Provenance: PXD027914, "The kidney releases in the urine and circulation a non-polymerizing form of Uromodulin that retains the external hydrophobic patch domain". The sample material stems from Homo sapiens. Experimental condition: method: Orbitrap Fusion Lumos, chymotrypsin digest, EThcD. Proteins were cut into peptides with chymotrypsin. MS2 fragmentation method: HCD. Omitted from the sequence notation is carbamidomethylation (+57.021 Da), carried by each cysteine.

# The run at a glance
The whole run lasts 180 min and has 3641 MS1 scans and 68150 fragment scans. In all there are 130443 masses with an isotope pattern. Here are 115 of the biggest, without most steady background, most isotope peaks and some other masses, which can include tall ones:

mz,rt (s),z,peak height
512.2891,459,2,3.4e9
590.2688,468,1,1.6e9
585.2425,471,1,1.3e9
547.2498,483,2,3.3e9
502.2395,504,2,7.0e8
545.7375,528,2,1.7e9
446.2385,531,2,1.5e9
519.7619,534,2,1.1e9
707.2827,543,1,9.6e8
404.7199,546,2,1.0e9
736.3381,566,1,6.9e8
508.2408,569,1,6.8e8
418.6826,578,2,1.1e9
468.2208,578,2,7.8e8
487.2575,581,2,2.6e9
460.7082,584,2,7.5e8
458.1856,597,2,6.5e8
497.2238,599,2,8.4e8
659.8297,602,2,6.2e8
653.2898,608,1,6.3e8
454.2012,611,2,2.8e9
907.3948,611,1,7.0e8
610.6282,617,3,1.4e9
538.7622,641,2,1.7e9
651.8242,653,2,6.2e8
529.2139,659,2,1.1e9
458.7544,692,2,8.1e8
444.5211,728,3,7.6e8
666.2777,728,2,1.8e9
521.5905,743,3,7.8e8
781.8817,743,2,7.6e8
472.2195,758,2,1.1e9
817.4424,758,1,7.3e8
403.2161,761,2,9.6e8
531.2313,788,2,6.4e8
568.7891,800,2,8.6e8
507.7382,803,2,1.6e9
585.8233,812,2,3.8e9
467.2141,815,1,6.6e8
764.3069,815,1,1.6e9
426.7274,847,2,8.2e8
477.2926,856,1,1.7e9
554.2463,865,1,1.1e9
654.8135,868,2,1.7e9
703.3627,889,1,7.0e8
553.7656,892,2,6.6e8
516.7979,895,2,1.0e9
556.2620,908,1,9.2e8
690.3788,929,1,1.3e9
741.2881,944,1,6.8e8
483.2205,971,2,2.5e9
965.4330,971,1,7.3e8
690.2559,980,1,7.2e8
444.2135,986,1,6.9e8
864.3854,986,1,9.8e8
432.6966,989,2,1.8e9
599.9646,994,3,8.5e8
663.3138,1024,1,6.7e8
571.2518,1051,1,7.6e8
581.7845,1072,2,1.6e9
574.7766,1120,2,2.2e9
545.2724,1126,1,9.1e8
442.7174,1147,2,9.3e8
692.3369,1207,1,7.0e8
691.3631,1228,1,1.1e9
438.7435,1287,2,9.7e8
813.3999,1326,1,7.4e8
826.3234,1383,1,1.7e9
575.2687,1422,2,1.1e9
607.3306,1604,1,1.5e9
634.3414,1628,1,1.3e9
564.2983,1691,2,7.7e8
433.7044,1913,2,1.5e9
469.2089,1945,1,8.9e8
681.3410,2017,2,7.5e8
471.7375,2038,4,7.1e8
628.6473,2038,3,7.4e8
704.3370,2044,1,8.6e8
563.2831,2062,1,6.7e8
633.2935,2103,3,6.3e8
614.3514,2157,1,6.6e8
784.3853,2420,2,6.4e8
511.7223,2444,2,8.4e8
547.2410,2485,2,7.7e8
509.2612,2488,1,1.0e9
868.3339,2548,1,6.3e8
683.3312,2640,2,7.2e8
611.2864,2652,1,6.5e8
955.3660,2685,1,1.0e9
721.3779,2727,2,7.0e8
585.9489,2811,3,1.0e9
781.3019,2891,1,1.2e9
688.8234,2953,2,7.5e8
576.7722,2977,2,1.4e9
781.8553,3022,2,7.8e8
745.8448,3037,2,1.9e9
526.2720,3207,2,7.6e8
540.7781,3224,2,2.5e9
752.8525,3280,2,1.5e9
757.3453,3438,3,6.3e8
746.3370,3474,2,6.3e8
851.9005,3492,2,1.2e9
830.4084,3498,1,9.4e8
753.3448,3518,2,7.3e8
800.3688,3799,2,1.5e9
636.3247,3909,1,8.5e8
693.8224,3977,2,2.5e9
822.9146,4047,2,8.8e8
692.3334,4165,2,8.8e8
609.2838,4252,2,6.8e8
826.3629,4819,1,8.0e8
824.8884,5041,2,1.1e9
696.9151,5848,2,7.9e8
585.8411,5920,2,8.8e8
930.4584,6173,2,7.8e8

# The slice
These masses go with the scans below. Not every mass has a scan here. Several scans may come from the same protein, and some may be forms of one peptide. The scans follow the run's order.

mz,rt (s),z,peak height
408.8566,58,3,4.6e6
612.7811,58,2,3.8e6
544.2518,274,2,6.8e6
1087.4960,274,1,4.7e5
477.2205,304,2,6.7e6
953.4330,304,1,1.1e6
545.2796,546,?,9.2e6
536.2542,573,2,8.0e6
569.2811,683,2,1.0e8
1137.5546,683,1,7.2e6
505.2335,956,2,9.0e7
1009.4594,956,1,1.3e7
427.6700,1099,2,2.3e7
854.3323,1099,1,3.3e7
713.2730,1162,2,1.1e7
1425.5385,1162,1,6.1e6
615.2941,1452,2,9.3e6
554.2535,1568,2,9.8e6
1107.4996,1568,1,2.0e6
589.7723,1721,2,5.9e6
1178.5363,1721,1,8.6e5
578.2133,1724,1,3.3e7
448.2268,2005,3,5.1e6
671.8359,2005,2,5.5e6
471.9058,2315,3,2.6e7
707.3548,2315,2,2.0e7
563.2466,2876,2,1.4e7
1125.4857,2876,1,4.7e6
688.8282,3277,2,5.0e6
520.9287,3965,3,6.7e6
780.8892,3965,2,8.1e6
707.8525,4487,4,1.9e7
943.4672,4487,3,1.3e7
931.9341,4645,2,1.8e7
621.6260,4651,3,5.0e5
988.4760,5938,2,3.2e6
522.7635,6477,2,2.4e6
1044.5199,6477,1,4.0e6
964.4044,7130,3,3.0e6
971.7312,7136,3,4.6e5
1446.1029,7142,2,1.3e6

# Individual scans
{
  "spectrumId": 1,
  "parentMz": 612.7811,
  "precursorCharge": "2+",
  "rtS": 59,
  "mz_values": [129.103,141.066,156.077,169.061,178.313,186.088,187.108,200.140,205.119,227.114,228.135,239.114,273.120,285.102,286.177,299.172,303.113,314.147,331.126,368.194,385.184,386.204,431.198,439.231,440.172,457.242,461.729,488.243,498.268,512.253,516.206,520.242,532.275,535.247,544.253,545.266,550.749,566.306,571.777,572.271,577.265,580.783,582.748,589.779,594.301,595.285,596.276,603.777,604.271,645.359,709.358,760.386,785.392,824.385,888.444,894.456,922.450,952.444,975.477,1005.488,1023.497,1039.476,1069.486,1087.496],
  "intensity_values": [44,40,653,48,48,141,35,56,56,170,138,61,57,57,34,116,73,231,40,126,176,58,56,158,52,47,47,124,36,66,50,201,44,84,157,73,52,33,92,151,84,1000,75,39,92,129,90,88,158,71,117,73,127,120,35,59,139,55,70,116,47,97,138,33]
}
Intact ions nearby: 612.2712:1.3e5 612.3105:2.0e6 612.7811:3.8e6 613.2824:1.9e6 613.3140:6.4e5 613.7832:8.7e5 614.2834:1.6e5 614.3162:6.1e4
Marked peaks:
156.077: y1 +H
303.113: y2 +M[Oxidation]
440.172: y3 +H
596.276: y4 +R
709.358: y5 +I
824.385: y6 +D
952.444: y7 +Q
1039.476: y8 +S
520.242: y8^2
577.265: y9^2 +N
186.088: b2 +AN
273.120: b3 +S
516.206: b5 +QD
785.392: b7 +IR
922.450: b8 +H
461.729: b8^2
1069.486: b9 +M[Oxidation]
535.247: b9^2
239.114: y2-CH4SO
285.102: y2-H2O
532.275: y4-CH4SO
645.359: y5-CH4SO
760.386: y6-CH4SO
888.444: y7-CH4SO
975.477: y8-CH4SO
488.243: y8-CH4SO^2
545.266: y9-CH4SO^2
169.061: b2-NH3
1005.488: b9-CH4SO
894.456: a8
580.783: prec-CH4SO^2
603.777: prec-H2O^2
604.271: prec-NH3^2
331.126: internal SQD
Possible peptides: {"ANSQDIRHM[Oxidation]H": "confident, 99%"}

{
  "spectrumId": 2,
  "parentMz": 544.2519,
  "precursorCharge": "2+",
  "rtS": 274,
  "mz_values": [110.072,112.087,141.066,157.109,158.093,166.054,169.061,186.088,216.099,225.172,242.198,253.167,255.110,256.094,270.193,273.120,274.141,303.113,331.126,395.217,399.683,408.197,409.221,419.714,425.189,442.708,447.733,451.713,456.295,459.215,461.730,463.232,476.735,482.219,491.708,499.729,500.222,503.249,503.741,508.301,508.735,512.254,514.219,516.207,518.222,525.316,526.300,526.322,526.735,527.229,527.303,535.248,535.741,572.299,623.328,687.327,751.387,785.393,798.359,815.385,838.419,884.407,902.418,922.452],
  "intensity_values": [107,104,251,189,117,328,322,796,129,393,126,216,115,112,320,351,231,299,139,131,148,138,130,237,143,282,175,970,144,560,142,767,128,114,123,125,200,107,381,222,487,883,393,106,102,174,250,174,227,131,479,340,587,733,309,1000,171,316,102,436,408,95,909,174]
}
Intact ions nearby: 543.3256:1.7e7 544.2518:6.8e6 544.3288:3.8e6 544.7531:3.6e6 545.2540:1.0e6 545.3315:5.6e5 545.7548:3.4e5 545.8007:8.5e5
Relative to scan 1, the neutral mass is about 137.06 Da lighter. Recurring here: that scan's b2, b3, b5, b7, b8 and b8^2. Moved by the same mass: scan 1's y2 to 166.054 (y1 here), y3 to 303.113 (y2 here), y4 to 459.215 (y3 here), y5 to 572.299 (y4 here), y6 to 687.327 (y5 here).
Marked peaks:
166.054: y1 +M[Oxidation]
303.113: y2 +H
459.215: y3 +R
572.299: y4 +I
687.327: y5 +D
815.385: y6 +Q
408.197: y6^2
902.418: y7 +S
451.713: y7^2
508.735: y8^2 +N
186.088: b2 +AN
273.120: b3 +S
516.207: b5 +QD
785.393: b7 +IR
922.452: b8 +H
461.730: b8^2
395.217: y3-CH4SO
508.301: y4-CH4SO
623.328: y5-CH4SO
751.387: y6-CH4SO
798.359: y6-NH3
399.683: y6-NH3^2
838.419: y7-CH4SO
884.407: y7-H2O
419.714: y7-CH4SO^2
442.708: y7-H2O^2
476.735: y8-CH4SO^2
499.729: y8-H2O^2
500.222: y8-NH3^2
169.061: b2-NH3
255.110: b3-H2O
256.094: b3-NH3
158.093: a2
512.254: prec-CH4SO^2
535.248: prec-H2O^2
535.741: prec-NH3^2
216.099: internal SQ
242.198: internal IR-CO
270.193: internal IR
331.126: internal SQD
110.072: imm. H
112.087: imm. R-NH3
Possible peptides: {"ANSQDIRHM[Oxidation]": "confident, 99%"}

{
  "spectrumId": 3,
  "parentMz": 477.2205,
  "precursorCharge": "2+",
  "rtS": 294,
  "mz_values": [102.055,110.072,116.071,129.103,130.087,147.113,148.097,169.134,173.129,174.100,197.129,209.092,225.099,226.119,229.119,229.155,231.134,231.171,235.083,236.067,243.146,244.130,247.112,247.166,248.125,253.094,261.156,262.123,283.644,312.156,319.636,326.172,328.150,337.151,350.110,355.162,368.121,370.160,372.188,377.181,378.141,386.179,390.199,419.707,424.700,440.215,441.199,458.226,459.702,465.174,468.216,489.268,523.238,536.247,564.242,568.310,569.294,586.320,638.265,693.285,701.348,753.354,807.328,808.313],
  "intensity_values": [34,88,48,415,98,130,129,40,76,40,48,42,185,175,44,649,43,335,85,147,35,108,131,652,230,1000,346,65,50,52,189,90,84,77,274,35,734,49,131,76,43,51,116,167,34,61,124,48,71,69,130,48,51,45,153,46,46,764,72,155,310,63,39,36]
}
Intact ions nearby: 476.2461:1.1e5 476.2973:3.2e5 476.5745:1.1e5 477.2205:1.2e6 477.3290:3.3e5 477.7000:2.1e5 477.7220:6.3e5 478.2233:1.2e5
Marked peaks:
147.113: y1 +K
261.156: y2 +N
390.199: y3 +E
489.268: y4 +V
586.320: y5 +P
701.348: y6 +D
419.707: y7^2 +H
253.094: b2 +DH
368.121: b3 +D
465.174: b4 +P
564.242: b5 +V
693.285: b6 +E
807.328: b7 +N
129.103: y1-H2O
130.087: y1-NH3
243.146: y2-H2O
244.130: y2-NH3
372.188: y3-H2O
568.310: y5-H2O
569.294: y5-NH3
235.083: b2-H2O
350.110: b3-H2O
225.099: a2
536.247: a5
468.216: prec-H2O^2
169.134: internal PV-CO
197.129: internal PV
229.119: internal VE
312.156: internal DPV
326.172: internal PVE
440.215: internal PVEN
441.199: internal DPVE
102.055: imm. E
110.072: imm. H
Possible peptides: {"DHDPVENK": "confident, 99%"}

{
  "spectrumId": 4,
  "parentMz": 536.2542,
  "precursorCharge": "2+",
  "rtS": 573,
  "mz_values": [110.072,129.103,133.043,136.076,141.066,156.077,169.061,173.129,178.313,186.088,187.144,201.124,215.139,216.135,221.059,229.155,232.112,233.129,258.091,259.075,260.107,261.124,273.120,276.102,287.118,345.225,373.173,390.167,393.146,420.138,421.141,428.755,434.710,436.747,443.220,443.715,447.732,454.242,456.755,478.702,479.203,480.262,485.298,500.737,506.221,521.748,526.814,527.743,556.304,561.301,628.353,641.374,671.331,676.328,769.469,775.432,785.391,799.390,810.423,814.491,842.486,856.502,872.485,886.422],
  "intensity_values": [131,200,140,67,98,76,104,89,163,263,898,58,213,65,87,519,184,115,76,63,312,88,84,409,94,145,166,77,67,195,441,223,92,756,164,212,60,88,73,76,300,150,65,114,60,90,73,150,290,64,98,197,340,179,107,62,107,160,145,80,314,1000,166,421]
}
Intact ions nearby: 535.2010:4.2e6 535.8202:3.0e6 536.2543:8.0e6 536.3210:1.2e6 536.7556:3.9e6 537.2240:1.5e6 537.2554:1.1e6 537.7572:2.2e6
Compared with scan 2, this peptide measures about 16.00 Da lighter. Shared peaks include that scan's b2, b3 and b7. Shifted by that mass: that scan's y2 to 287.118, y3 to 443.220, y4 to 556.304, y5 to 671.331, y6 to 799.390.
Marked peaks:
287.118: y2 +HM
443.220: y3 +R
556.304: y4 +I
671.331: y5 +D
799.390: y6 +Q
886.422: y7 +S
443.715: y7^2
500.737: y8^2 +N
186.088: b2 +AN
273.120: b3 +S
785.391: b7
434.710: y7-H2O^2
169.061: b2-NH3
527.743: prec-NH3^2
110.072: imm. H
Possible peptides: {"ANSQDIRHM": "confident, 99%"}

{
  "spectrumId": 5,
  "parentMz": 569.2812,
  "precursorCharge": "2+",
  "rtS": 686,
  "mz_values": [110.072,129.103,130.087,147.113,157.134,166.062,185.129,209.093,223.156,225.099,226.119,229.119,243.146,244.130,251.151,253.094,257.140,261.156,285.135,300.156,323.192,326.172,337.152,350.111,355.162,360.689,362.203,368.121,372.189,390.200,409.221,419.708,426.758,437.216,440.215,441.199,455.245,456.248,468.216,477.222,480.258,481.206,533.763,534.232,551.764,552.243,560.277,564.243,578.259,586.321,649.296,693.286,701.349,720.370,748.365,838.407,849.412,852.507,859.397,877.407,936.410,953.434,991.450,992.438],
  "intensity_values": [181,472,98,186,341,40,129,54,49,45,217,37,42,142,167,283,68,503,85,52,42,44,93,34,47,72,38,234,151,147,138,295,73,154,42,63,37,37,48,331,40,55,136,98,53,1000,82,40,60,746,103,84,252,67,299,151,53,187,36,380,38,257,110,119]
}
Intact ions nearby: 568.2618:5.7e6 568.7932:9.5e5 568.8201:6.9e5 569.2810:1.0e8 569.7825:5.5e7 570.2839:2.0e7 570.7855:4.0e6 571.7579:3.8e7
Relative to scan 3, this peptide measures about 184.12 Da heavier. Shared peaks include scan 3's y1, y2, y3, y5, y6 and y7^2. Shifted by that mass: that scan's b2 to 437.216 (b4 here), b3 to 552.243 (b5 here), b4 to 649.296 (b6 here), b5 to 748.365 (b7 here), b6 to 877.407 (b8 here).
Marked peaks:
147.113: y1 +K
261.156: y2 +N
390.200: y3 +E
586.321: y5 +PV
701.349: y6 +D
838.407: y7 +H
419.708: y7^2
953.434: y8 +D
477.222: y8^2
533.763: y9^2 +L
185.129: b2 +AL
300.156: b3 +D
437.216: b4 +H
552.243: b5 +D
649.296: b6 +P
748.365: b7 +V
877.407: b8 +E
991.450: b9 +N
129.103: y1-H2O
130.087: y1-NH3
243.146: y2-H2O
244.130: y2-NH3
372.189: y3-H2O
936.410: y8-NH3
468.216: y8-H2O^2
534.232: b5-H2O
859.397: b8-H2O
157.134: a2
409.221: a4
720.370: a7
849.412: a8
560.277: prec-H2O^2
225.099: internal DH-CO
229.119: internal LD
253.094: internal DH
326.172: internal PVE
368.121: internal DHD
440.215: internal PVEN
441.199: internal DPVE
481.206: internal LDHD
110.072: imm. H
Possible peptides: {"ALDHDPVENK": "confident, 99%"}

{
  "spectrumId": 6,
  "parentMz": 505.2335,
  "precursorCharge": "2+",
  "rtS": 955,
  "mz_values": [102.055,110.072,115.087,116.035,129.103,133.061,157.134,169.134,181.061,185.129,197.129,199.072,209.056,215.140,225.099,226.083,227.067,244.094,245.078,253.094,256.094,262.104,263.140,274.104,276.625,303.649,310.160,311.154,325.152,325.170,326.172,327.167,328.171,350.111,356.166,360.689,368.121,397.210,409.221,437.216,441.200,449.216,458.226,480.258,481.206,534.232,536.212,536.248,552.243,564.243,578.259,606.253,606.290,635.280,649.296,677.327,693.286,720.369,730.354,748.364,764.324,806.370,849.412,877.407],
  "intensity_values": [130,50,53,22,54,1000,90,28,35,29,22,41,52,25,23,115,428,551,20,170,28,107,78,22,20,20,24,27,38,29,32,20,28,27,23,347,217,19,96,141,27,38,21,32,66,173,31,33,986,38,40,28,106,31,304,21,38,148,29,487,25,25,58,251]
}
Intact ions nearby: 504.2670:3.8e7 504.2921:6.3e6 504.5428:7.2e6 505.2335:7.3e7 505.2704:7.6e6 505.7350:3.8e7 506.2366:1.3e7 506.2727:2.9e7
Against scan 5, the neutral mass is about 128.10 Da lighter. Shared peaks include that scan's b2, b4, b5, b6, b7 and b8. Moved by the same mass: that scan's y2 to 133.061 (y1 here), y3 to 262.104 (y2 here), y5 to 458.226 (y4 here).
Marked peaks:
133.061: y1 +N
262.104: y2 +E
458.226: y4 +PV
185.129: b2 +AL
437.216: b4 +DH
552.243: b5 +D
276.625: b5^2
649.296: b6 +P
325.152: b6^2
748.364: b7 +V
877.407: b8 +E
116.035: y1-NH3
244.094: y2-H2O
245.078: y2-NH3
441.200: y4-NH3
693.286: y6-NH3
534.232: b5-H2O
730.354: b7-H2O
157.134: a2
409.221: a4
720.369: a7
849.412: a8
169.134: internal PV-CO
197.129: internal PV
225.099: internal DH-CO
253.094: internal DH
326.172: internal PVE
368.121: internal DHD
449.216: internal HDPV
481.206: internal LDHD
102.055: imm. E
110.072: imm. H
Possible peptides: {"ALDHDPVEN": "confident, 99%"}

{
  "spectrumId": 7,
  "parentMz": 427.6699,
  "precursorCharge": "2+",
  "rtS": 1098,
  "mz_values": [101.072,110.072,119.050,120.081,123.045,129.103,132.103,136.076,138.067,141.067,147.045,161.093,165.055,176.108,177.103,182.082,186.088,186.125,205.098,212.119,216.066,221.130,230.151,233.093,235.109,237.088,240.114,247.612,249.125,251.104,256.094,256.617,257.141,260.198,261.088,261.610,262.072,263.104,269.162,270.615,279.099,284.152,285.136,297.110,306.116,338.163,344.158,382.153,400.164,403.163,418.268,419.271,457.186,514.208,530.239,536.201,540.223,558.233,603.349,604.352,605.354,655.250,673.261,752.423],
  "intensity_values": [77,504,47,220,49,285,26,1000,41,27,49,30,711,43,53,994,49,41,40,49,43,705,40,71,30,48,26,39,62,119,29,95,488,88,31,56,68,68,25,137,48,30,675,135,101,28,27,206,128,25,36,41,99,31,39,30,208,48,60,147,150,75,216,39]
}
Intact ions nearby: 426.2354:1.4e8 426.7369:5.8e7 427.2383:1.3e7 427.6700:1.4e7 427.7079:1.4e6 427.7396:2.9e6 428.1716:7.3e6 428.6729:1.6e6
Marked peaks:
182.082: y1 +Y
297.110: y2 +D
285.136: b2 +HF
400.164: b3 +D
457.186: b4 +G
558.233: b5 +T
673.261: b6 +D
279.099: y2-H2O
382.153: b3-H2O
540.223: b5-H2O
270.615: b5-H2O^2
655.250: b6-H2O
257.141: a2
530.239: a5
235.109: internal FD-CO
263.104: internal FD
110.072: imm. H
120.081: imm. F
136.076: imm. Y
Possible peptides: {"HFDGTDY": "confident, 99%"}

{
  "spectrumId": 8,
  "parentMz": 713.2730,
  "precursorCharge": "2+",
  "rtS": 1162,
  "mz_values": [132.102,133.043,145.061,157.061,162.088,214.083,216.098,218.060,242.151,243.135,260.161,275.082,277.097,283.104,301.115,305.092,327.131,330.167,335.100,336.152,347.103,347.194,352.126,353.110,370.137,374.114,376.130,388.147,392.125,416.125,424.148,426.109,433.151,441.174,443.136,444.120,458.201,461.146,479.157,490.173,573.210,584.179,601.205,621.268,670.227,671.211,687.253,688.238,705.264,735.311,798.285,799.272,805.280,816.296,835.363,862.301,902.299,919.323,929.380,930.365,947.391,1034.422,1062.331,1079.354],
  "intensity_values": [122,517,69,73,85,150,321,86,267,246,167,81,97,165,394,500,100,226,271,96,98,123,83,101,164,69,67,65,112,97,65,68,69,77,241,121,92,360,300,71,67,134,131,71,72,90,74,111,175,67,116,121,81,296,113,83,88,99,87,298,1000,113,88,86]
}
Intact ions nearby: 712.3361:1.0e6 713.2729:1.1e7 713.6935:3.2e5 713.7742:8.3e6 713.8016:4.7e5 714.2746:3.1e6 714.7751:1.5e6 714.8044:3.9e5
Marked peaks:
132.102: y1 +L
260.161: y2 +Q
347.194: y3 +S
621.268: y6 +GGC
735.311: y7 +N
947.391: y9 +PD
1034.422: y10 +S
145.061: b2 +SG
305.092: b3 +C
392.125: b4 +S
479.157: b5 +S
805.280: b8 +PDN
862.301: b9 +G
919.323: b10 +G
1079.354: b11 +C
242.151: y2-H2O
243.135: y2-NH3
330.167: y3-NH3
929.380: y9-H2O
930.365: y9-NH3
374.114: b4-H2O
461.146: b5-H2O
902.299: b10-NH3
1062.331: b11-NH3
277.097: a3
216.098: internal SQ
218.060: internal GC
275.082: internal GGC
327.131: internal PDN
335.100: internal CSS
376.130: internal CSQ
433.151: internal GCSQ
441.174: internal PDNGG
601.205: internal PDNGGC
133.043: imm. C(cam)
Possible peptides: {"SGCSSPDNGGCSQL": "confident, 99%"}

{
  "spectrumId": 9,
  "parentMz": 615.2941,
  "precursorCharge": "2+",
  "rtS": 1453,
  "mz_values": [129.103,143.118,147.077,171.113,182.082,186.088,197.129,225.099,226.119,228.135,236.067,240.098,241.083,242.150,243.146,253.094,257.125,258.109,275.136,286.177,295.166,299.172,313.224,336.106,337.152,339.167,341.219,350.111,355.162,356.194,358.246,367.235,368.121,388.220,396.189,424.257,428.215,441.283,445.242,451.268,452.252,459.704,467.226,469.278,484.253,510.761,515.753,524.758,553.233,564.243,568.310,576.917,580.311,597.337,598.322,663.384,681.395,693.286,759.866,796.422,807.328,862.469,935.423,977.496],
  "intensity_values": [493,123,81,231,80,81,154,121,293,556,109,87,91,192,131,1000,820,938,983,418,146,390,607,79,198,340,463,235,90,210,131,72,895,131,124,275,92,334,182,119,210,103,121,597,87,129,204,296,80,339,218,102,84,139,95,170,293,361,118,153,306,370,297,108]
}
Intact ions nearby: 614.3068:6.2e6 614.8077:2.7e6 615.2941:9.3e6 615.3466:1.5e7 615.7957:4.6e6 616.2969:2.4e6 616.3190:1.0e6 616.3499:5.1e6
Against scan 3, the neutral mass is about 276.15 Da heavier. The peaks in common include that scan's b2, b3, b5, b6 and b7. Moved by the same mass: that scan's y5 to 862.469 (y7 here), y6 to 977.496 (y8 here).
Marked peaks:
182.082: y1 +Y
295.166: y2 +I
862.469: y7
977.496: y8 +D
253.094: b2 +DH
368.121: b3 +D
564.243: b5 +PV
693.286: b6 +E
807.328: b7 +N
935.423: b8 +K
524.758: b9^2 +I
350.111: b3-H2O
459.704: b8-NH3^2
515.753: b9-H2O^2
225.099: a2
568.310: internal PVENK
681.395: internal PVENKI
Possible peptides: {"DHDPVENKIY": "confident, 99%"}

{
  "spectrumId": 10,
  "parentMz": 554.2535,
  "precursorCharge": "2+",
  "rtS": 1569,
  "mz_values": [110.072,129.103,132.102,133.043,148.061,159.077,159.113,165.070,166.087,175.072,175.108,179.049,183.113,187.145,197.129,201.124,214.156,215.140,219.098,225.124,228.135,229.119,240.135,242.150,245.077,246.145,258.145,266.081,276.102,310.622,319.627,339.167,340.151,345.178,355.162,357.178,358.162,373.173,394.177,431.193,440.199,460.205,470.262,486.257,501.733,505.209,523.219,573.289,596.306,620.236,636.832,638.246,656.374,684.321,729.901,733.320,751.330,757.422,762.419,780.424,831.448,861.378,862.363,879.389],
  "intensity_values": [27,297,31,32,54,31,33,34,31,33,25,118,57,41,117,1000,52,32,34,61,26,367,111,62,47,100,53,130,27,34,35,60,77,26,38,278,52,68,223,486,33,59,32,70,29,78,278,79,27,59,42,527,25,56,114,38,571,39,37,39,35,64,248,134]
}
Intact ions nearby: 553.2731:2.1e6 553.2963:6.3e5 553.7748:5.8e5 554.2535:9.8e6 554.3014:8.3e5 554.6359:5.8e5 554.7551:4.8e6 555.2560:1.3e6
Marked peaks:
179.049: y1 +C
266.081: y2 +S
394.177: y3 +K
523.219: y4 +E
638.246: y5 +D
319.627: y5^2
751.330: y6 +L
879.389: y7 +Q
440.199: y7^2
229.119: b2 +DL
357.178: b3 +Q
470.262: b4 +L
505.209: y4-H2O
620.236: y5-H2O
310.622: y5-H2O^2
733.320: y6-H2O
861.378: y7-H2O
862.363: y7-NH3
431.193: y7-H2O^2
339.167: b3-H2O
340.151: b3-NH3
201.124: a2
214.156: internal LQ-CO
240.135: internal EK-H2O
242.150: internal LQ
245.077: internal DE
258.145: internal EK
345.178: internal EKS
355.162: internal DEK-H2O
358.162: internal LDE
373.173: internal DEK
460.205: internal DEKS
486.257: internal LDEK
133.043: imm. C(cam)
Possible peptides: {"DLQLDEKSC": "confident, 99%"}

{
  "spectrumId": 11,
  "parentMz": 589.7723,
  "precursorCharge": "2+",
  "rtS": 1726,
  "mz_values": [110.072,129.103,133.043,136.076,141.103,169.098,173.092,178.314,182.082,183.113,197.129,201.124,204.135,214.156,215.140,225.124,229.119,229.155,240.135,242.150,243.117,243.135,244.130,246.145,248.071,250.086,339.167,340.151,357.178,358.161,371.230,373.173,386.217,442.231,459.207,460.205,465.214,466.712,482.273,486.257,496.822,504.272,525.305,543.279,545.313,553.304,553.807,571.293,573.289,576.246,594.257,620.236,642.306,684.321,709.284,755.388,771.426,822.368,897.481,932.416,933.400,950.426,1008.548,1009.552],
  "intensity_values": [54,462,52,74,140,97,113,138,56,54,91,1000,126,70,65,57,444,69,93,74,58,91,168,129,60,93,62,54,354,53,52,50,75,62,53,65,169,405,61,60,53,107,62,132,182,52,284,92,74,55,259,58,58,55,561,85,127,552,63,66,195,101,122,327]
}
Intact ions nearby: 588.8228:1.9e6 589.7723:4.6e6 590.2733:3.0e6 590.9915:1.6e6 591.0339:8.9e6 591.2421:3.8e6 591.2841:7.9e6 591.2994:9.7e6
Relative to scan 10, this peptide measures about 71.04 Da heavier. Shared peaks include scan 10's b2 and b3. Shifted by that mass: that scan's y1 to 250.086 (y2 here), y3 to 465.214 (y4 here), y4 to 594.257 (y5 here), y5 to 709.284 (y6 here), y6 to 822.368 (y7 here).
Marked peaks:
250.086: y2 +CA
465.214: y4 +KS
594.257: y5 +E
709.284: y6 +D
822.368: y7 +L
950.426: y8 +Q
229.119: b2 +DL
357.178: b3 +Q
576.246: y5-H2O
932.416: y8-H2O
933.400: y8-NH3
466.712: y8-H2O^2
339.167: b3-H2O
340.151: b3-NH3
201.124: a2
214.156: internal LQ-CO
242.150: internal LQ
248.071: internal SC
358.161: internal LDE
373.173: internal DEK
460.205: internal DEKS
486.257: internal LDEK
133.043: imm. C(cam)
Possible peptides: {"DLQLDEKSCA": "confident, 99%"}

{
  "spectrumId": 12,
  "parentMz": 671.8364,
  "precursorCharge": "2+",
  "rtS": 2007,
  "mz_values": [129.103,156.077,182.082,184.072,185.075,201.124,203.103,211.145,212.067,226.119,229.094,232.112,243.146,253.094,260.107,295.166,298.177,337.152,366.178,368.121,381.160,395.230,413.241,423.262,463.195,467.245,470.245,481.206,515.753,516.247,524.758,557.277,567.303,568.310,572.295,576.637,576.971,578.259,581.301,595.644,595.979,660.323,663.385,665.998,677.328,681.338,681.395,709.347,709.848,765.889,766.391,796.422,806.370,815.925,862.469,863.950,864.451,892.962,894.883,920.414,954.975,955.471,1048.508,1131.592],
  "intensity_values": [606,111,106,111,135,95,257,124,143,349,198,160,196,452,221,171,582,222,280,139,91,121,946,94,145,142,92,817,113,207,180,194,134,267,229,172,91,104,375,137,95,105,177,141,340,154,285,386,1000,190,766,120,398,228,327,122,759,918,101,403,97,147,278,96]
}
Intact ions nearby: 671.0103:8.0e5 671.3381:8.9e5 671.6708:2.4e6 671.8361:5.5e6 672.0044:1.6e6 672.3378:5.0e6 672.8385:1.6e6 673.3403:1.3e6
Against scan 9, this peptide measures about 113.08 Da heavier. Shared peaks include that scan's y1, y2 and y7. Shifted by that mass: that scan's b2 to 366.178 (b3 here), b3 to 481.206 (b4 here), b5 to 677.328 (b6 here), b6 to 806.370 (b7 here), b7 to 920.414 (b8 here).
Marked peaks:
182.082: y1 +Y
295.166: y2 +I
423.262: y3 +K
862.469: y7
366.178: b3 +LDH
481.206: b4 +D
578.259: b5 +P
677.328: b6 +V
806.370: b7 +E
920.414: b8 +N
1048.508: b9 +K
524.758: b9^2
581.301: b10^2 +I
463.195: b4-H2O
515.753: b9-H2O^2
516.247: b9-NH3^2
572.295: b10-H2O^2
201.124: a2
368.121: internal DHD
568.310: internal PVENK
681.395: internal PVENKI
Possible peptides: {"LDHDPVENKIY": "confident, 99%"}

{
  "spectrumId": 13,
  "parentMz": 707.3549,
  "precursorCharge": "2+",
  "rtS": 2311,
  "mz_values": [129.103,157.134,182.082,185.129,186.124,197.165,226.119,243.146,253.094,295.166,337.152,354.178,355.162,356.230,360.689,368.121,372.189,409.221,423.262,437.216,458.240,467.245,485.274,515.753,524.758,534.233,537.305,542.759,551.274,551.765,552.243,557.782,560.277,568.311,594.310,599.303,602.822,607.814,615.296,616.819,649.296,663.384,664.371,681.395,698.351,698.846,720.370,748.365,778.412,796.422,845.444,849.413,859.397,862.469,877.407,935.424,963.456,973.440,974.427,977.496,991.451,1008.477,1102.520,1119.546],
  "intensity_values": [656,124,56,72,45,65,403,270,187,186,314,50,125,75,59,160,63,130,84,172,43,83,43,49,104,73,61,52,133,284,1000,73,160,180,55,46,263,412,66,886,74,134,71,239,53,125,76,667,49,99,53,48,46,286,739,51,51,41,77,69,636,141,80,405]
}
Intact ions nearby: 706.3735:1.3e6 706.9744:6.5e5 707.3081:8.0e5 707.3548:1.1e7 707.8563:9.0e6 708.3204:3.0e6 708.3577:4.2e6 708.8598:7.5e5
Relative to scan 12, this peptide measures about 71.04 Da heavier. The peaks in common include that scan's y1, y2, y3 and y7. Moved by the same mass: that scan's b3 to 437.216 (b4 here), b4 to 552.243 (b5 here), b5 to 649.296 (b6 here), b6 to 748.365 (b7 here), b7 to 877.407 (b8 here).
Marked peaks:
182.082: y1 +Y
295.166: y2 +I
423.262: y3 +K
537.305: y4 +N
862.469: y7 +PVE
977.496: y8 +D
557.782: y9^2 +H
615.296: y10^2 +D
185.129: b2 +AL
437.216: b4 +DH
552.243: b5 +D
649.296: b6 +P
748.365: b7 +V
877.407: b8 +E
991.451: b9 +N
1119.546: b10 +K
560.277: b10^2
616.819: b11^2 +I
845.444: y7-NH3
534.233: b5-H2O
859.397: b8-H2O
973.440: b9-H2O
974.427: b9-NH3
1102.520: b10-NH3
551.274: b10-H2O^2
551.765: b10-NH3^2
607.814: b11-H2O^2
157.134: a2
409.221: a4
720.370: a7
849.413: a8
963.456: a9
698.351: prec-H2O^2
698.846: prec-NH3^2
243.146: internal NK
253.094: internal DH
354.178: internal ENK-H2O
356.230: internal NKI
368.121: internal DHD
372.189: internal ENK
485.274: internal ENKI
568.311: internal PVENK
681.395: internal PVENKI
Possible peptides: {"ALDHDPVENKIY": "confident, 99%"}

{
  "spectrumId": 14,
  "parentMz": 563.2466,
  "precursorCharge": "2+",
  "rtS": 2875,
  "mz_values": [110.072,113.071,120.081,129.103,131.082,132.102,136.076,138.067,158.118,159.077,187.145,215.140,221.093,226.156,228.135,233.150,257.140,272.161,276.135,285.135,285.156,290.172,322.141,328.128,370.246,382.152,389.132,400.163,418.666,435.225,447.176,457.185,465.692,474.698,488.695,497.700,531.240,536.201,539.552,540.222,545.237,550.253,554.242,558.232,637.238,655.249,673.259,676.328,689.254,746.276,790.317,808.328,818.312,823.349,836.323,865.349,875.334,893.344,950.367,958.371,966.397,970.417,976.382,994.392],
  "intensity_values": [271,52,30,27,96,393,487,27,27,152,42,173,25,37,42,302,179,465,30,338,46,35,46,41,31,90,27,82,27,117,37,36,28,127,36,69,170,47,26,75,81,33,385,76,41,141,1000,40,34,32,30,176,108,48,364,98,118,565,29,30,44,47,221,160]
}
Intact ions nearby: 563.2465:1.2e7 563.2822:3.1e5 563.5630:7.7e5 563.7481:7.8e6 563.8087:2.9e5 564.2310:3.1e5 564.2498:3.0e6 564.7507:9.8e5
Against scan 7, this peptide measures about 271.15 Da heavier. Recurring here: scan 7's b2, b3, b4, b5 and b6.
Marked peaks:
132.102: y1 +L
233.150: y2 +T
290.172: y3 +G
285.135: b2 +HF
400.163: b3 +D
457.185: b4 +G
558.232: b5 +T
673.259: b6 +D
836.323: b7 +Y
418.666: b7^2
893.344: b8 +G
447.176: b8^2
994.392: b9 +T
497.700: b9^2
215.140: y2-H2O
272.161: y3-H2O
435.225: y4-H2O
550.253: y5-H2O
823.349: y8-H2O
970.417: y9-H2O
382.152: b3-H2O
540.222: b5-H2O
655.249: b6-H2O
328.128: b6-H2O^2
818.312: b7-H2O
875.334: b8-H2O
976.382: b9-H2O
488.695: b9-H2O^2
257.140: a2
808.328: a7
865.349: a8
966.397: a9
554.242: prec-H2O^2
131.082: internal GT-CO
159.077: internal GT
221.093: internal YG
322.141: internal YGT
389.132: internal DGTD
110.072: imm. H
120.081: imm. F
136.076: imm. Y
Possible peptides: {"HFDGTDYGTL": "confident, 99%"}

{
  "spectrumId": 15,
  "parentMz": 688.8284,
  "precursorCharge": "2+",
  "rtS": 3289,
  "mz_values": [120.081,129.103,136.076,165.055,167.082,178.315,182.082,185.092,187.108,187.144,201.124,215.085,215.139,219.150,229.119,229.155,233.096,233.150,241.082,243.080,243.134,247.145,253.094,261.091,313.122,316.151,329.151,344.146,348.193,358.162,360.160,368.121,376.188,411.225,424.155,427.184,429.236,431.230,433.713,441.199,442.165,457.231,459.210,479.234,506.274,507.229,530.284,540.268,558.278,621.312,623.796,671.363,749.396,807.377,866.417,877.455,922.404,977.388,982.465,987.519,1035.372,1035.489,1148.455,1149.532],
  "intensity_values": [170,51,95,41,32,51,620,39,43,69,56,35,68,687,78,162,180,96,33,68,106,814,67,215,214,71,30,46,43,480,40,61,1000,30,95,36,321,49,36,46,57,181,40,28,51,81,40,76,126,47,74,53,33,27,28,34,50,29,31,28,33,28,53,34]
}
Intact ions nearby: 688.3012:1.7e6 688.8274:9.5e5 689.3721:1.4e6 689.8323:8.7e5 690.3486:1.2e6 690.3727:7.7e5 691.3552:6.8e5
Marked peaks: no ion series assigned
Possible peptides: none found

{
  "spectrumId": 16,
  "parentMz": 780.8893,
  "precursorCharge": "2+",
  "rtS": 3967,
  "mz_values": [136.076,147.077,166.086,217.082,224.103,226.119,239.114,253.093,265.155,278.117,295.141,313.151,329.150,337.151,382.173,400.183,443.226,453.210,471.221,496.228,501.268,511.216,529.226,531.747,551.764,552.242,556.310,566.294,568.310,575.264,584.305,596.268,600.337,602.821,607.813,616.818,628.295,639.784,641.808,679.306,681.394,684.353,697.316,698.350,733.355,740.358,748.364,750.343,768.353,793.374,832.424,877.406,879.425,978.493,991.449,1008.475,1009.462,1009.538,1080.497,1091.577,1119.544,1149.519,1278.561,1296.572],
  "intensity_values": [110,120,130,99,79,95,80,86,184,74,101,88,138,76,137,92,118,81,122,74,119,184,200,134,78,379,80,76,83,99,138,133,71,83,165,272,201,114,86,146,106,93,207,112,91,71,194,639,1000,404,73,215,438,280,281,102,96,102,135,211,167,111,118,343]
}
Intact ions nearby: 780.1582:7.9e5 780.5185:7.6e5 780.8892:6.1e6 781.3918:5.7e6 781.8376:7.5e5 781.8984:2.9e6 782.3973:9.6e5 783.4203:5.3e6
Compared with scan 13, this peptide measures about 147.07 Da heavier. Shared peaks include scan 13's b5, b7, b8, b9, b10 and b11^2. Shifted by that mass: scan 13's y1 to 329.150 (y2 here), y7 to 1009.538 (y8 here).
Marked peaks:
166.086: y1 +F
329.150: y2 +Y
1009.538: y8
552.242: b5
748.364: b7 +PV
877.406: b8 +E
991.449: b9 +N
496.228: b9^2
1119.544: b10 +K
616.818: b11^2 +I
698.350: b12^2 +Y
551.764: b10-NH3^2
607.813: b11-H2O^2
568.310: internal PVENK
681.394: internal PVENKI
136.076: imm. Y
Possible peptides: {"ALDHDPVENKIYF": "confident, 99%"}

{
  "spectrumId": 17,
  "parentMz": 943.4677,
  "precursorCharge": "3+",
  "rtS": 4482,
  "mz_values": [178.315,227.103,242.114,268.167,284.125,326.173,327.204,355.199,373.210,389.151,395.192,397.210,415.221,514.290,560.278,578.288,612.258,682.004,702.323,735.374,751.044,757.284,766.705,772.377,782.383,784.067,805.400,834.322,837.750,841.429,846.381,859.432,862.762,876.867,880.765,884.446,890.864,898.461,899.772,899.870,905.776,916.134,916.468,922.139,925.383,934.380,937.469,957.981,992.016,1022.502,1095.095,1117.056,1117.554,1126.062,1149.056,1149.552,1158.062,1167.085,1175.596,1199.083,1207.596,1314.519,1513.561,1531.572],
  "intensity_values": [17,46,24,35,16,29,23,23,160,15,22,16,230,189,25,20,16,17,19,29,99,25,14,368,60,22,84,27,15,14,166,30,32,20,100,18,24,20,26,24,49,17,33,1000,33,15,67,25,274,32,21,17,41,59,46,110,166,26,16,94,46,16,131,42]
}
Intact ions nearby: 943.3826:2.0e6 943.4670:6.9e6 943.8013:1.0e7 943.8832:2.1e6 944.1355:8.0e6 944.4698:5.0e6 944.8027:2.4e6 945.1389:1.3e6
Marked peaks:
415.221: y4
514.290: y5 +V
992.016: y18^2
862.762: y23^3
905.776: y24^3 +E
846.381: b7
702.323: b12^2
957.981: b16^2
1022.502: b17^2 +E
1158.062: b20^2 +GVD
1207.596: b21^2 +V
397.210: y4-H2O
782.383: b7-CH4SO
884.446: b15-H2O^2
1149.056: b20-H2O^2
1149.552: b20-NH3^2
1199.083: b21-NH3^2
922.139: prec-CH4SO^3
937.469: prec-H2O^3
284.125: internal PEG
326.173: internal VPE
Possible peptides: {"IERANM[Oxidation]DGSQRERLIEEGVDVPEGL": "probable, 90%"}

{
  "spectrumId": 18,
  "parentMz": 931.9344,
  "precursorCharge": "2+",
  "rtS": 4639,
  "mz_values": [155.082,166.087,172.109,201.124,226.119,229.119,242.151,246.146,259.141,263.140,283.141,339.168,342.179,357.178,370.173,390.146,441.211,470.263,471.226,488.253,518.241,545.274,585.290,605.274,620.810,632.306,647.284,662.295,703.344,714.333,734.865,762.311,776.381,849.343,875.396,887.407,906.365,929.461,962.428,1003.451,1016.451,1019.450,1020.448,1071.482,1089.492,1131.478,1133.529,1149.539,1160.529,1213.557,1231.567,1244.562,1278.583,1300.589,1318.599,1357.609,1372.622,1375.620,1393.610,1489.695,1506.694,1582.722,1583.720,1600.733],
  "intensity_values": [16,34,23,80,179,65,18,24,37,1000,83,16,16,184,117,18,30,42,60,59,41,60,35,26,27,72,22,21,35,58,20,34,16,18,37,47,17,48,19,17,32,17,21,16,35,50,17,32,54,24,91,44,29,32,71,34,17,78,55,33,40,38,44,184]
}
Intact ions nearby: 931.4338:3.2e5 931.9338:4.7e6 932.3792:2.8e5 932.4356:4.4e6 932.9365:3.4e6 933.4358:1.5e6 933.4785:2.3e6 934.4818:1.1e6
Relative to scan 11, the neutral mass is about 684.32 Da heavier. Recurring here: scan 11's b2 and b3. Shifted by that mass: that scan's y4 to 1149.539 (y11 here), y5 to 1278.583 (y12 here), y6 to 1393.610 (y13 here), y7 to 1506.694 (y14 here).
Marked peaks:
166.087: y1 +F
263.140: y2 +P
488.253: y4 +PQ
545.274: y5 +G
632.306: y6 +S
703.344: y7 +A
1149.539: y11
1278.583: y12 +E
1393.610: y13 +D
1506.694: y14 +L
229.119: b2 +DL
357.178: b3 +Q
470.263: b4 +L
585.290: b5 +D
714.333: b6 +E
929.461: b8 +KS
1089.492: b9 +C
1160.529: b10 +A
1231.567: b11 +A
1318.599: b12 +S
1375.620: b13 +G
1600.733: b15 +PQ
471.226: y4-NH3
339.168: b3-H2O
1071.482: b9-H2O
1213.557: b11-H2O
1300.589: b12-H2O
1357.609: b13-H2O
1582.722: b15-H2O
1583.720: b15-NH3
201.124: a2
155.082: internal GP
226.119: internal PQ
242.151: internal LQ
283.141: internal GPQ
370.173: internal SGPQ
390.146: internal SCAA
Possible peptides: {"DLQLDEKSCAASGPQPF": "confident, 99%"}

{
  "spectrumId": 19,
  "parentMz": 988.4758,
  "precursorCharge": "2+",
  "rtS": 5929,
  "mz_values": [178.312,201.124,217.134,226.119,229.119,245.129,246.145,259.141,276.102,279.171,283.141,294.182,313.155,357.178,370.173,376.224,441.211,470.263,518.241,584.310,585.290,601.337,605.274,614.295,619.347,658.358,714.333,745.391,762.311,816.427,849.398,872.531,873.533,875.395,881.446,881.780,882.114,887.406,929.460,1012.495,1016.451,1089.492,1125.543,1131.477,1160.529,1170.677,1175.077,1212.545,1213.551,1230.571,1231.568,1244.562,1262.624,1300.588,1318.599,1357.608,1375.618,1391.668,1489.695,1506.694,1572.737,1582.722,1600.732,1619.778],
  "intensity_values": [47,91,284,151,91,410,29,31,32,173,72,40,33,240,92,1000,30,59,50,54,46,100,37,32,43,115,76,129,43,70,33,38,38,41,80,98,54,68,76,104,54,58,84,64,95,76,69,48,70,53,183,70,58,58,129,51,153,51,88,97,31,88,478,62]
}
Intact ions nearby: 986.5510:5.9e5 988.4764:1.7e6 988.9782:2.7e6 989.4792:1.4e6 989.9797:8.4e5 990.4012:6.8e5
Compared with scan 18, the neutral mass is about 113.08 Da heavier. Shared peaks include that scan's b6, b8, b9, b10, b11, b12, b13 and b15. Moved by the same mass: scan 18's y1 to 279.171 (y2 here), y2 to 376.224 (y3 here), y4 to 601.337 (y5 here), y5 to 658.358 (y6 here), y6 to 745.391 (y7 here).
Marked peaks:
279.171: y2 +FL
376.224: y3 +P
601.337: y5 +PQ
658.358: y6 +G
745.391: y7 +S
816.427: y8 +A
1262.624: y12
1391.668: y13 +E
1506.694: y14 +D
1619.778: y15 +L
229.119: b2 +DL
357.178: b3 +Q
470.263: b4 +L
585.290: b5 +D
714.333: b6 +E
929.460: b8 +KS
1089.492: b9 +C
1160.529: b10 +A
1231.568: b11 +A
1318.599: b12 +S
1375.618: b13 +G
1600.732: b15 +PQ
849.398: b16^2 +P
584.310: y5-NH3
1213.551: b11-H2O
1300.588: b12-H2O
1357.608: b13-H2O
1582.722: b15-H2O
201.124: a2
1572.737: a15
217.134: internal PF-CO
226.119: internal PQ
245.129: internal PF
283.141: internal GPQ
370.173: internal SGPQ
Possible peptides: {"DLQLDEKSCAASGPQPFL": "confident, 99%"}

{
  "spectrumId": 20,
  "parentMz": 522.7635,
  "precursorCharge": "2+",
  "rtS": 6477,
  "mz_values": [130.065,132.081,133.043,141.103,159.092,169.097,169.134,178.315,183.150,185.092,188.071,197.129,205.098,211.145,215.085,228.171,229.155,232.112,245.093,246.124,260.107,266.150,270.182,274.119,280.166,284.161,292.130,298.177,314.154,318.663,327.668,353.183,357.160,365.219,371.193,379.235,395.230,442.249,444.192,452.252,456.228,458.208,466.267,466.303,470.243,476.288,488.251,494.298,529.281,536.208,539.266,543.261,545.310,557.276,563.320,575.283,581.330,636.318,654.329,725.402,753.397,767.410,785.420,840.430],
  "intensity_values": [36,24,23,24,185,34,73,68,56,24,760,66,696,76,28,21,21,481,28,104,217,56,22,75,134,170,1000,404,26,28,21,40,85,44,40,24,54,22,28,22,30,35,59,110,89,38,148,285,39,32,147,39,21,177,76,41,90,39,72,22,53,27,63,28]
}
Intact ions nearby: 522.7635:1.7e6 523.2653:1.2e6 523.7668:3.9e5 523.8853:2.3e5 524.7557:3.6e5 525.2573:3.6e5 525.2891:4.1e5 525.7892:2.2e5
Marked peaks:
205.098: y1 +W
292.130: y2 +S
488.251: y4 +PV
575.283: y5 +S
785.420: y7 +PL
260.107: b2 +CV
357.160: b3 +P
470.243: b4 +L
557.276: b5 +S
654.329: b6 +P
753.397: b7 +V
840.430: b8 +S
274.119: y2-H2O
767.410: y7-H2O
539.266: b5-H2O
636.318: b6-H2O
133.043: a1
232.112: a2
442.249: a4
529.281: a5
725.402: a7
169.134: internal VP-CO
183.150: internal PL-CO
185.092: internal SP
197.129: internal VP
211.145: internal PL
266.150: internal SPV-H2O
280.166: internal PLS-H2O
284.161: internal SPV
298.177: internal PLS
371.193: internal SPVS
395.230: internal PLSP
494.298: internal PLSPV
581.330: internal PLSPVS
159.092: imm. W
Possible peptides: {"CVPLSPVSW": "confident, 99%"}

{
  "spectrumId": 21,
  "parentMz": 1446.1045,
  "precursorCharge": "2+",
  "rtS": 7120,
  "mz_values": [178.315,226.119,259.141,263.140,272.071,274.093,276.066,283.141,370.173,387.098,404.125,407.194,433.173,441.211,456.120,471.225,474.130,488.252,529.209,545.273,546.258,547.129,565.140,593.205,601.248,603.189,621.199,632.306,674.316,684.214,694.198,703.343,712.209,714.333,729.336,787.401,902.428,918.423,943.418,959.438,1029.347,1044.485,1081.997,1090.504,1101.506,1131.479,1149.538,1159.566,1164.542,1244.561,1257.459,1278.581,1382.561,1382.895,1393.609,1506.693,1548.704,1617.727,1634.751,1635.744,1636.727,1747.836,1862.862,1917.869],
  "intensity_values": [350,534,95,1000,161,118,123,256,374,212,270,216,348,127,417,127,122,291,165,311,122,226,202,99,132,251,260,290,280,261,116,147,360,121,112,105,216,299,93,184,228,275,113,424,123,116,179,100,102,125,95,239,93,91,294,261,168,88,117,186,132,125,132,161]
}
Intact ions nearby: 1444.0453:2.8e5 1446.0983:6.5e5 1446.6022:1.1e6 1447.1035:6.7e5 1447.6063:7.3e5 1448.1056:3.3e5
Against scan 18, this peptide measures about 1028.34 Da heavier. The peaks in common include that scan's y4, y5, y6, y7, y11, y12, y13 and y14. Moved by the same mass: scan 18's b2 to 1257.459 (b10 here).
Marked peaks:
263.140: y2 +PF
488.252: y4 +PQ
545.273: y5 +G
632.306: y6 +S
703.343: y7 +A
1149.538: y11
1278.581: y12 +E
1393.609: y13 +D
1506.693: y14 +L
1634.751: y15 +Q
1747.836: y16 +L
1862.862: y17 +D
1090.504: y20^2 +PGY
565.140: b4
712.209: b5 +F
1029.347: b8 +PGY
1257.459: b10 +DL
471.225: y4-NH3
1617.727: y15-NH3
1081.997: y20-NH3^2
272.071: b2-H2O
387.098: b3-H2O
547.129: b4-H2O
694.198: b5-H2O
684.214: a5
226.119: internal PQ
276.066: internal CD
283.141: internal GPQ
370.173: internal SGPQ
433.173: internal PGYD
546.258: internal PGYDL
674.316: internal PGYDLQ
1635.744: y15 isotope
Possible peptides: {"ECDCFPGYDLQLDEKSCAASGPQPF": "confident, 99%"}

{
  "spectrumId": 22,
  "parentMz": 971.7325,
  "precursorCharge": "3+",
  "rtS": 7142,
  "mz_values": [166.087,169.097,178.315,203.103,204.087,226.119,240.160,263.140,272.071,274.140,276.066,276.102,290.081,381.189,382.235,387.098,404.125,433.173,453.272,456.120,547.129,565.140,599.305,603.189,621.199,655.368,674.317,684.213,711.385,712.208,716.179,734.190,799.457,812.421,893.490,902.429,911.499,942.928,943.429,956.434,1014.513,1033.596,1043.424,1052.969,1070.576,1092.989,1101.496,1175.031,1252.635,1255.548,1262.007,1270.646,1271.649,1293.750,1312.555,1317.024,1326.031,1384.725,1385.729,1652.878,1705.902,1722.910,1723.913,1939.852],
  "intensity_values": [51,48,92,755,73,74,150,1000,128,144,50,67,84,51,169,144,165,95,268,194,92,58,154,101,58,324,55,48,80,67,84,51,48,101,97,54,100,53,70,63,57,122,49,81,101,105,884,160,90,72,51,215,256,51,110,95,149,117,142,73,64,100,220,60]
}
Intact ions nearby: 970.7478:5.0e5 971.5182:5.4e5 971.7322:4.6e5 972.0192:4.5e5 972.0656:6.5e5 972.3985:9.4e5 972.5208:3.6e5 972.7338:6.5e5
Marked peaks:
166.087: y1 +F
263.140: y2 +P
942.928: y17^2
1052.969: y19^2 +GY
1101.496: y20^2 +P
1175.031: y21^2 +F
1312.555: y23^2 +DC
290.081: b2 +EC
565.140: b4 +DC
712.208: b5 +F
1262.007: b22^2
1326.031: b23^2 +Q
1092.989: y20-NH3^2
272.071: b2-H2O
387.098: b3-H2O
547.129: b4-H2O
1317.024: b23-H2O^2
684.213: a5
433.173: internal PGYD
674.317: internal PGYDLQ
943.429: y17^2 isotope
Possible peptides: {"ECDCFPGYDLQLDEKSCAASGPQPF, carrying a sodium ion in place of a proton (+21.982 Da) at an undetermined site": "possible, 40%", "another sequence or form": "possible, 60%"}

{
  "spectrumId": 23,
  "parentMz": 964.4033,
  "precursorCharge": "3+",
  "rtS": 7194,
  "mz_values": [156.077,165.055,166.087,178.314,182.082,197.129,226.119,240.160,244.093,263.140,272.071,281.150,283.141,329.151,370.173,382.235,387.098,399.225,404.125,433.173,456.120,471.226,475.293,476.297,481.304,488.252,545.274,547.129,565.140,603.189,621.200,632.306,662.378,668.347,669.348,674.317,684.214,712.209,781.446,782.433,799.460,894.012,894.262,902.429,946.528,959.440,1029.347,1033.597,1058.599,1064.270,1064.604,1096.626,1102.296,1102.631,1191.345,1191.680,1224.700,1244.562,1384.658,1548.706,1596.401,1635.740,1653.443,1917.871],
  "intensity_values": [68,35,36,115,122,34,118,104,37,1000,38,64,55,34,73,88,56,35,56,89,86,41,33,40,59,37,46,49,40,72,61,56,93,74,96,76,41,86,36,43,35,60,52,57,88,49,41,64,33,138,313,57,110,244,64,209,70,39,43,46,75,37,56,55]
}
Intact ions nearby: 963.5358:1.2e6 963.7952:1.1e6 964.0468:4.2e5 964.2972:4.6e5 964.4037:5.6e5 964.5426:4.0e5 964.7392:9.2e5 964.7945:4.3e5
The same neutral mass as scan 21, at another charge. Shared peaks include that scan's b4, b5, b8, y2, y4, y5 and y6.
Marked peaks:
166.087: y1 +F
263.140: y2 +P
488.252: y4 +PQ
545.274: y5 +G
632.306: y6 +S
565.140: b4
712.209: b5 +F
1029.347: b8 +PGY
471.226: y4-NH3
272.071: b2-H2O
387.098: b3-H2O
547.129: b4-H2O
684.214: a5
283.141: internal GPQ
370.173: internal SGPQ
433.173: internal PGYD
674.317: internal PGYDLQ
Possible peptides: {"ECDCFPGYDLQLDEKSCAASGPQPF": "probable, 90%"}

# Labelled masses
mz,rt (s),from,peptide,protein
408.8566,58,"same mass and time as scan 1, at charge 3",ANSQDIRHM[Oxidation]H,EGF
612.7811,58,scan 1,ANSQDIRHM[Oxidation]H,EGF
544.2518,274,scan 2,ANSQDIRHM[Oxidation],EGF
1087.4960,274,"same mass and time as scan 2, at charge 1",ANSQDIRHM[Oxidation],EGF
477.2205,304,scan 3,DHDPVENK,EGF
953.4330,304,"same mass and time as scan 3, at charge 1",DHDPVENK,EGF
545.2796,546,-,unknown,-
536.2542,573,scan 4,ANSQDIRHM,EGF
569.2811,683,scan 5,ALDHDPVENK,EGF
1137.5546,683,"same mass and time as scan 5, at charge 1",ALDHDPVENK,EGF
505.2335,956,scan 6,ALDHDPVEN,EGF
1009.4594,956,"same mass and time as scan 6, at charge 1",ALDHDPVEN,EGF
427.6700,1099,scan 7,HFDGTDY,EGF
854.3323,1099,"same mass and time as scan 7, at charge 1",HFDGTDY,EGF
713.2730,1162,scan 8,SGCSSPDNGGCSQL,EGF
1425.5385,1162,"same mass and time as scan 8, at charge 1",SGCSSPDNGGCSQL,EGF
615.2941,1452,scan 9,DHDPVENKIY,EGF
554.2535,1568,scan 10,DLQLDEKSC,EGF
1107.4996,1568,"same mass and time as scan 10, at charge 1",DLQLDEKSC,EGF
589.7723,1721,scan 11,DLQLDEKSCA,EGF
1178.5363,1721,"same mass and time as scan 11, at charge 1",DLQLDEKSCA,EGF
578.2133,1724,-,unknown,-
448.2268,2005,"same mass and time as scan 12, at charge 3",LDHDPVENKIY,EGF
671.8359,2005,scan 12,LDHDPVENKIY,EGF
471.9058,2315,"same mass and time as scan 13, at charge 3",ALDHDPVENKIY,EGF
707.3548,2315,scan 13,ALDHDPVENKIY,EGF
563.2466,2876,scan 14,HFDGTDYGTL,EGF
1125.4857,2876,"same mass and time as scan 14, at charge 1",HFDGTDYGTL,EGF
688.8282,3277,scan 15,unknown,-
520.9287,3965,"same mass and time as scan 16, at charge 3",ALDHDPVENKIYF,EGF
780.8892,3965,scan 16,ALDHDPVENKIYF,EGF
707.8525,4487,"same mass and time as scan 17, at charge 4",IERANM[Oxidation]DGSQRERLIEEGVDVPEGL,EGF
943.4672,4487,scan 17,IERANM[Oxidation]DGSQRERLIEEGVDVPEGL,EGF
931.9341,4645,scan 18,DLQLDEKSCAASGPQPF,EGF
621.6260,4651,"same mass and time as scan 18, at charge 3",DLQLDEKSCAASGPQPF,EGF
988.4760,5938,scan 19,DLQLDEKSCAASGPQPFL,EGF
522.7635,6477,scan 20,CVPLSPVSW,EGF
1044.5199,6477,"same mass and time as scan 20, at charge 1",CVPLSPVSW,EGF
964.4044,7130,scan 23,ECDCFPGYDLQLDEKSCAASGPQPF,EGF
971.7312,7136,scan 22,ECDCFPGYDLQLDEKSCAASGPQPF with a sodium ion in place of a proton (+21.982 Da); the site is not settled (only a guess),"EGF, if the peptide is right"
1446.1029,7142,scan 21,ECDCFPGYDLQLDEKSCAASGPQPF,EGF

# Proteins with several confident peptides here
- Scans 1, 2, 3, 4, 5, 6, 7, 8, 9, 10, 11, 12, 13, 14, 16, 17, 18, 19, 20, 21 and 23: 19 peptides of Pro-epidermal growth factor (EGF, P01133). These scans cover residues 437-485, 488-506, 516-528 and 536-560 of its 1207 residues. Scan 22 may belong here too.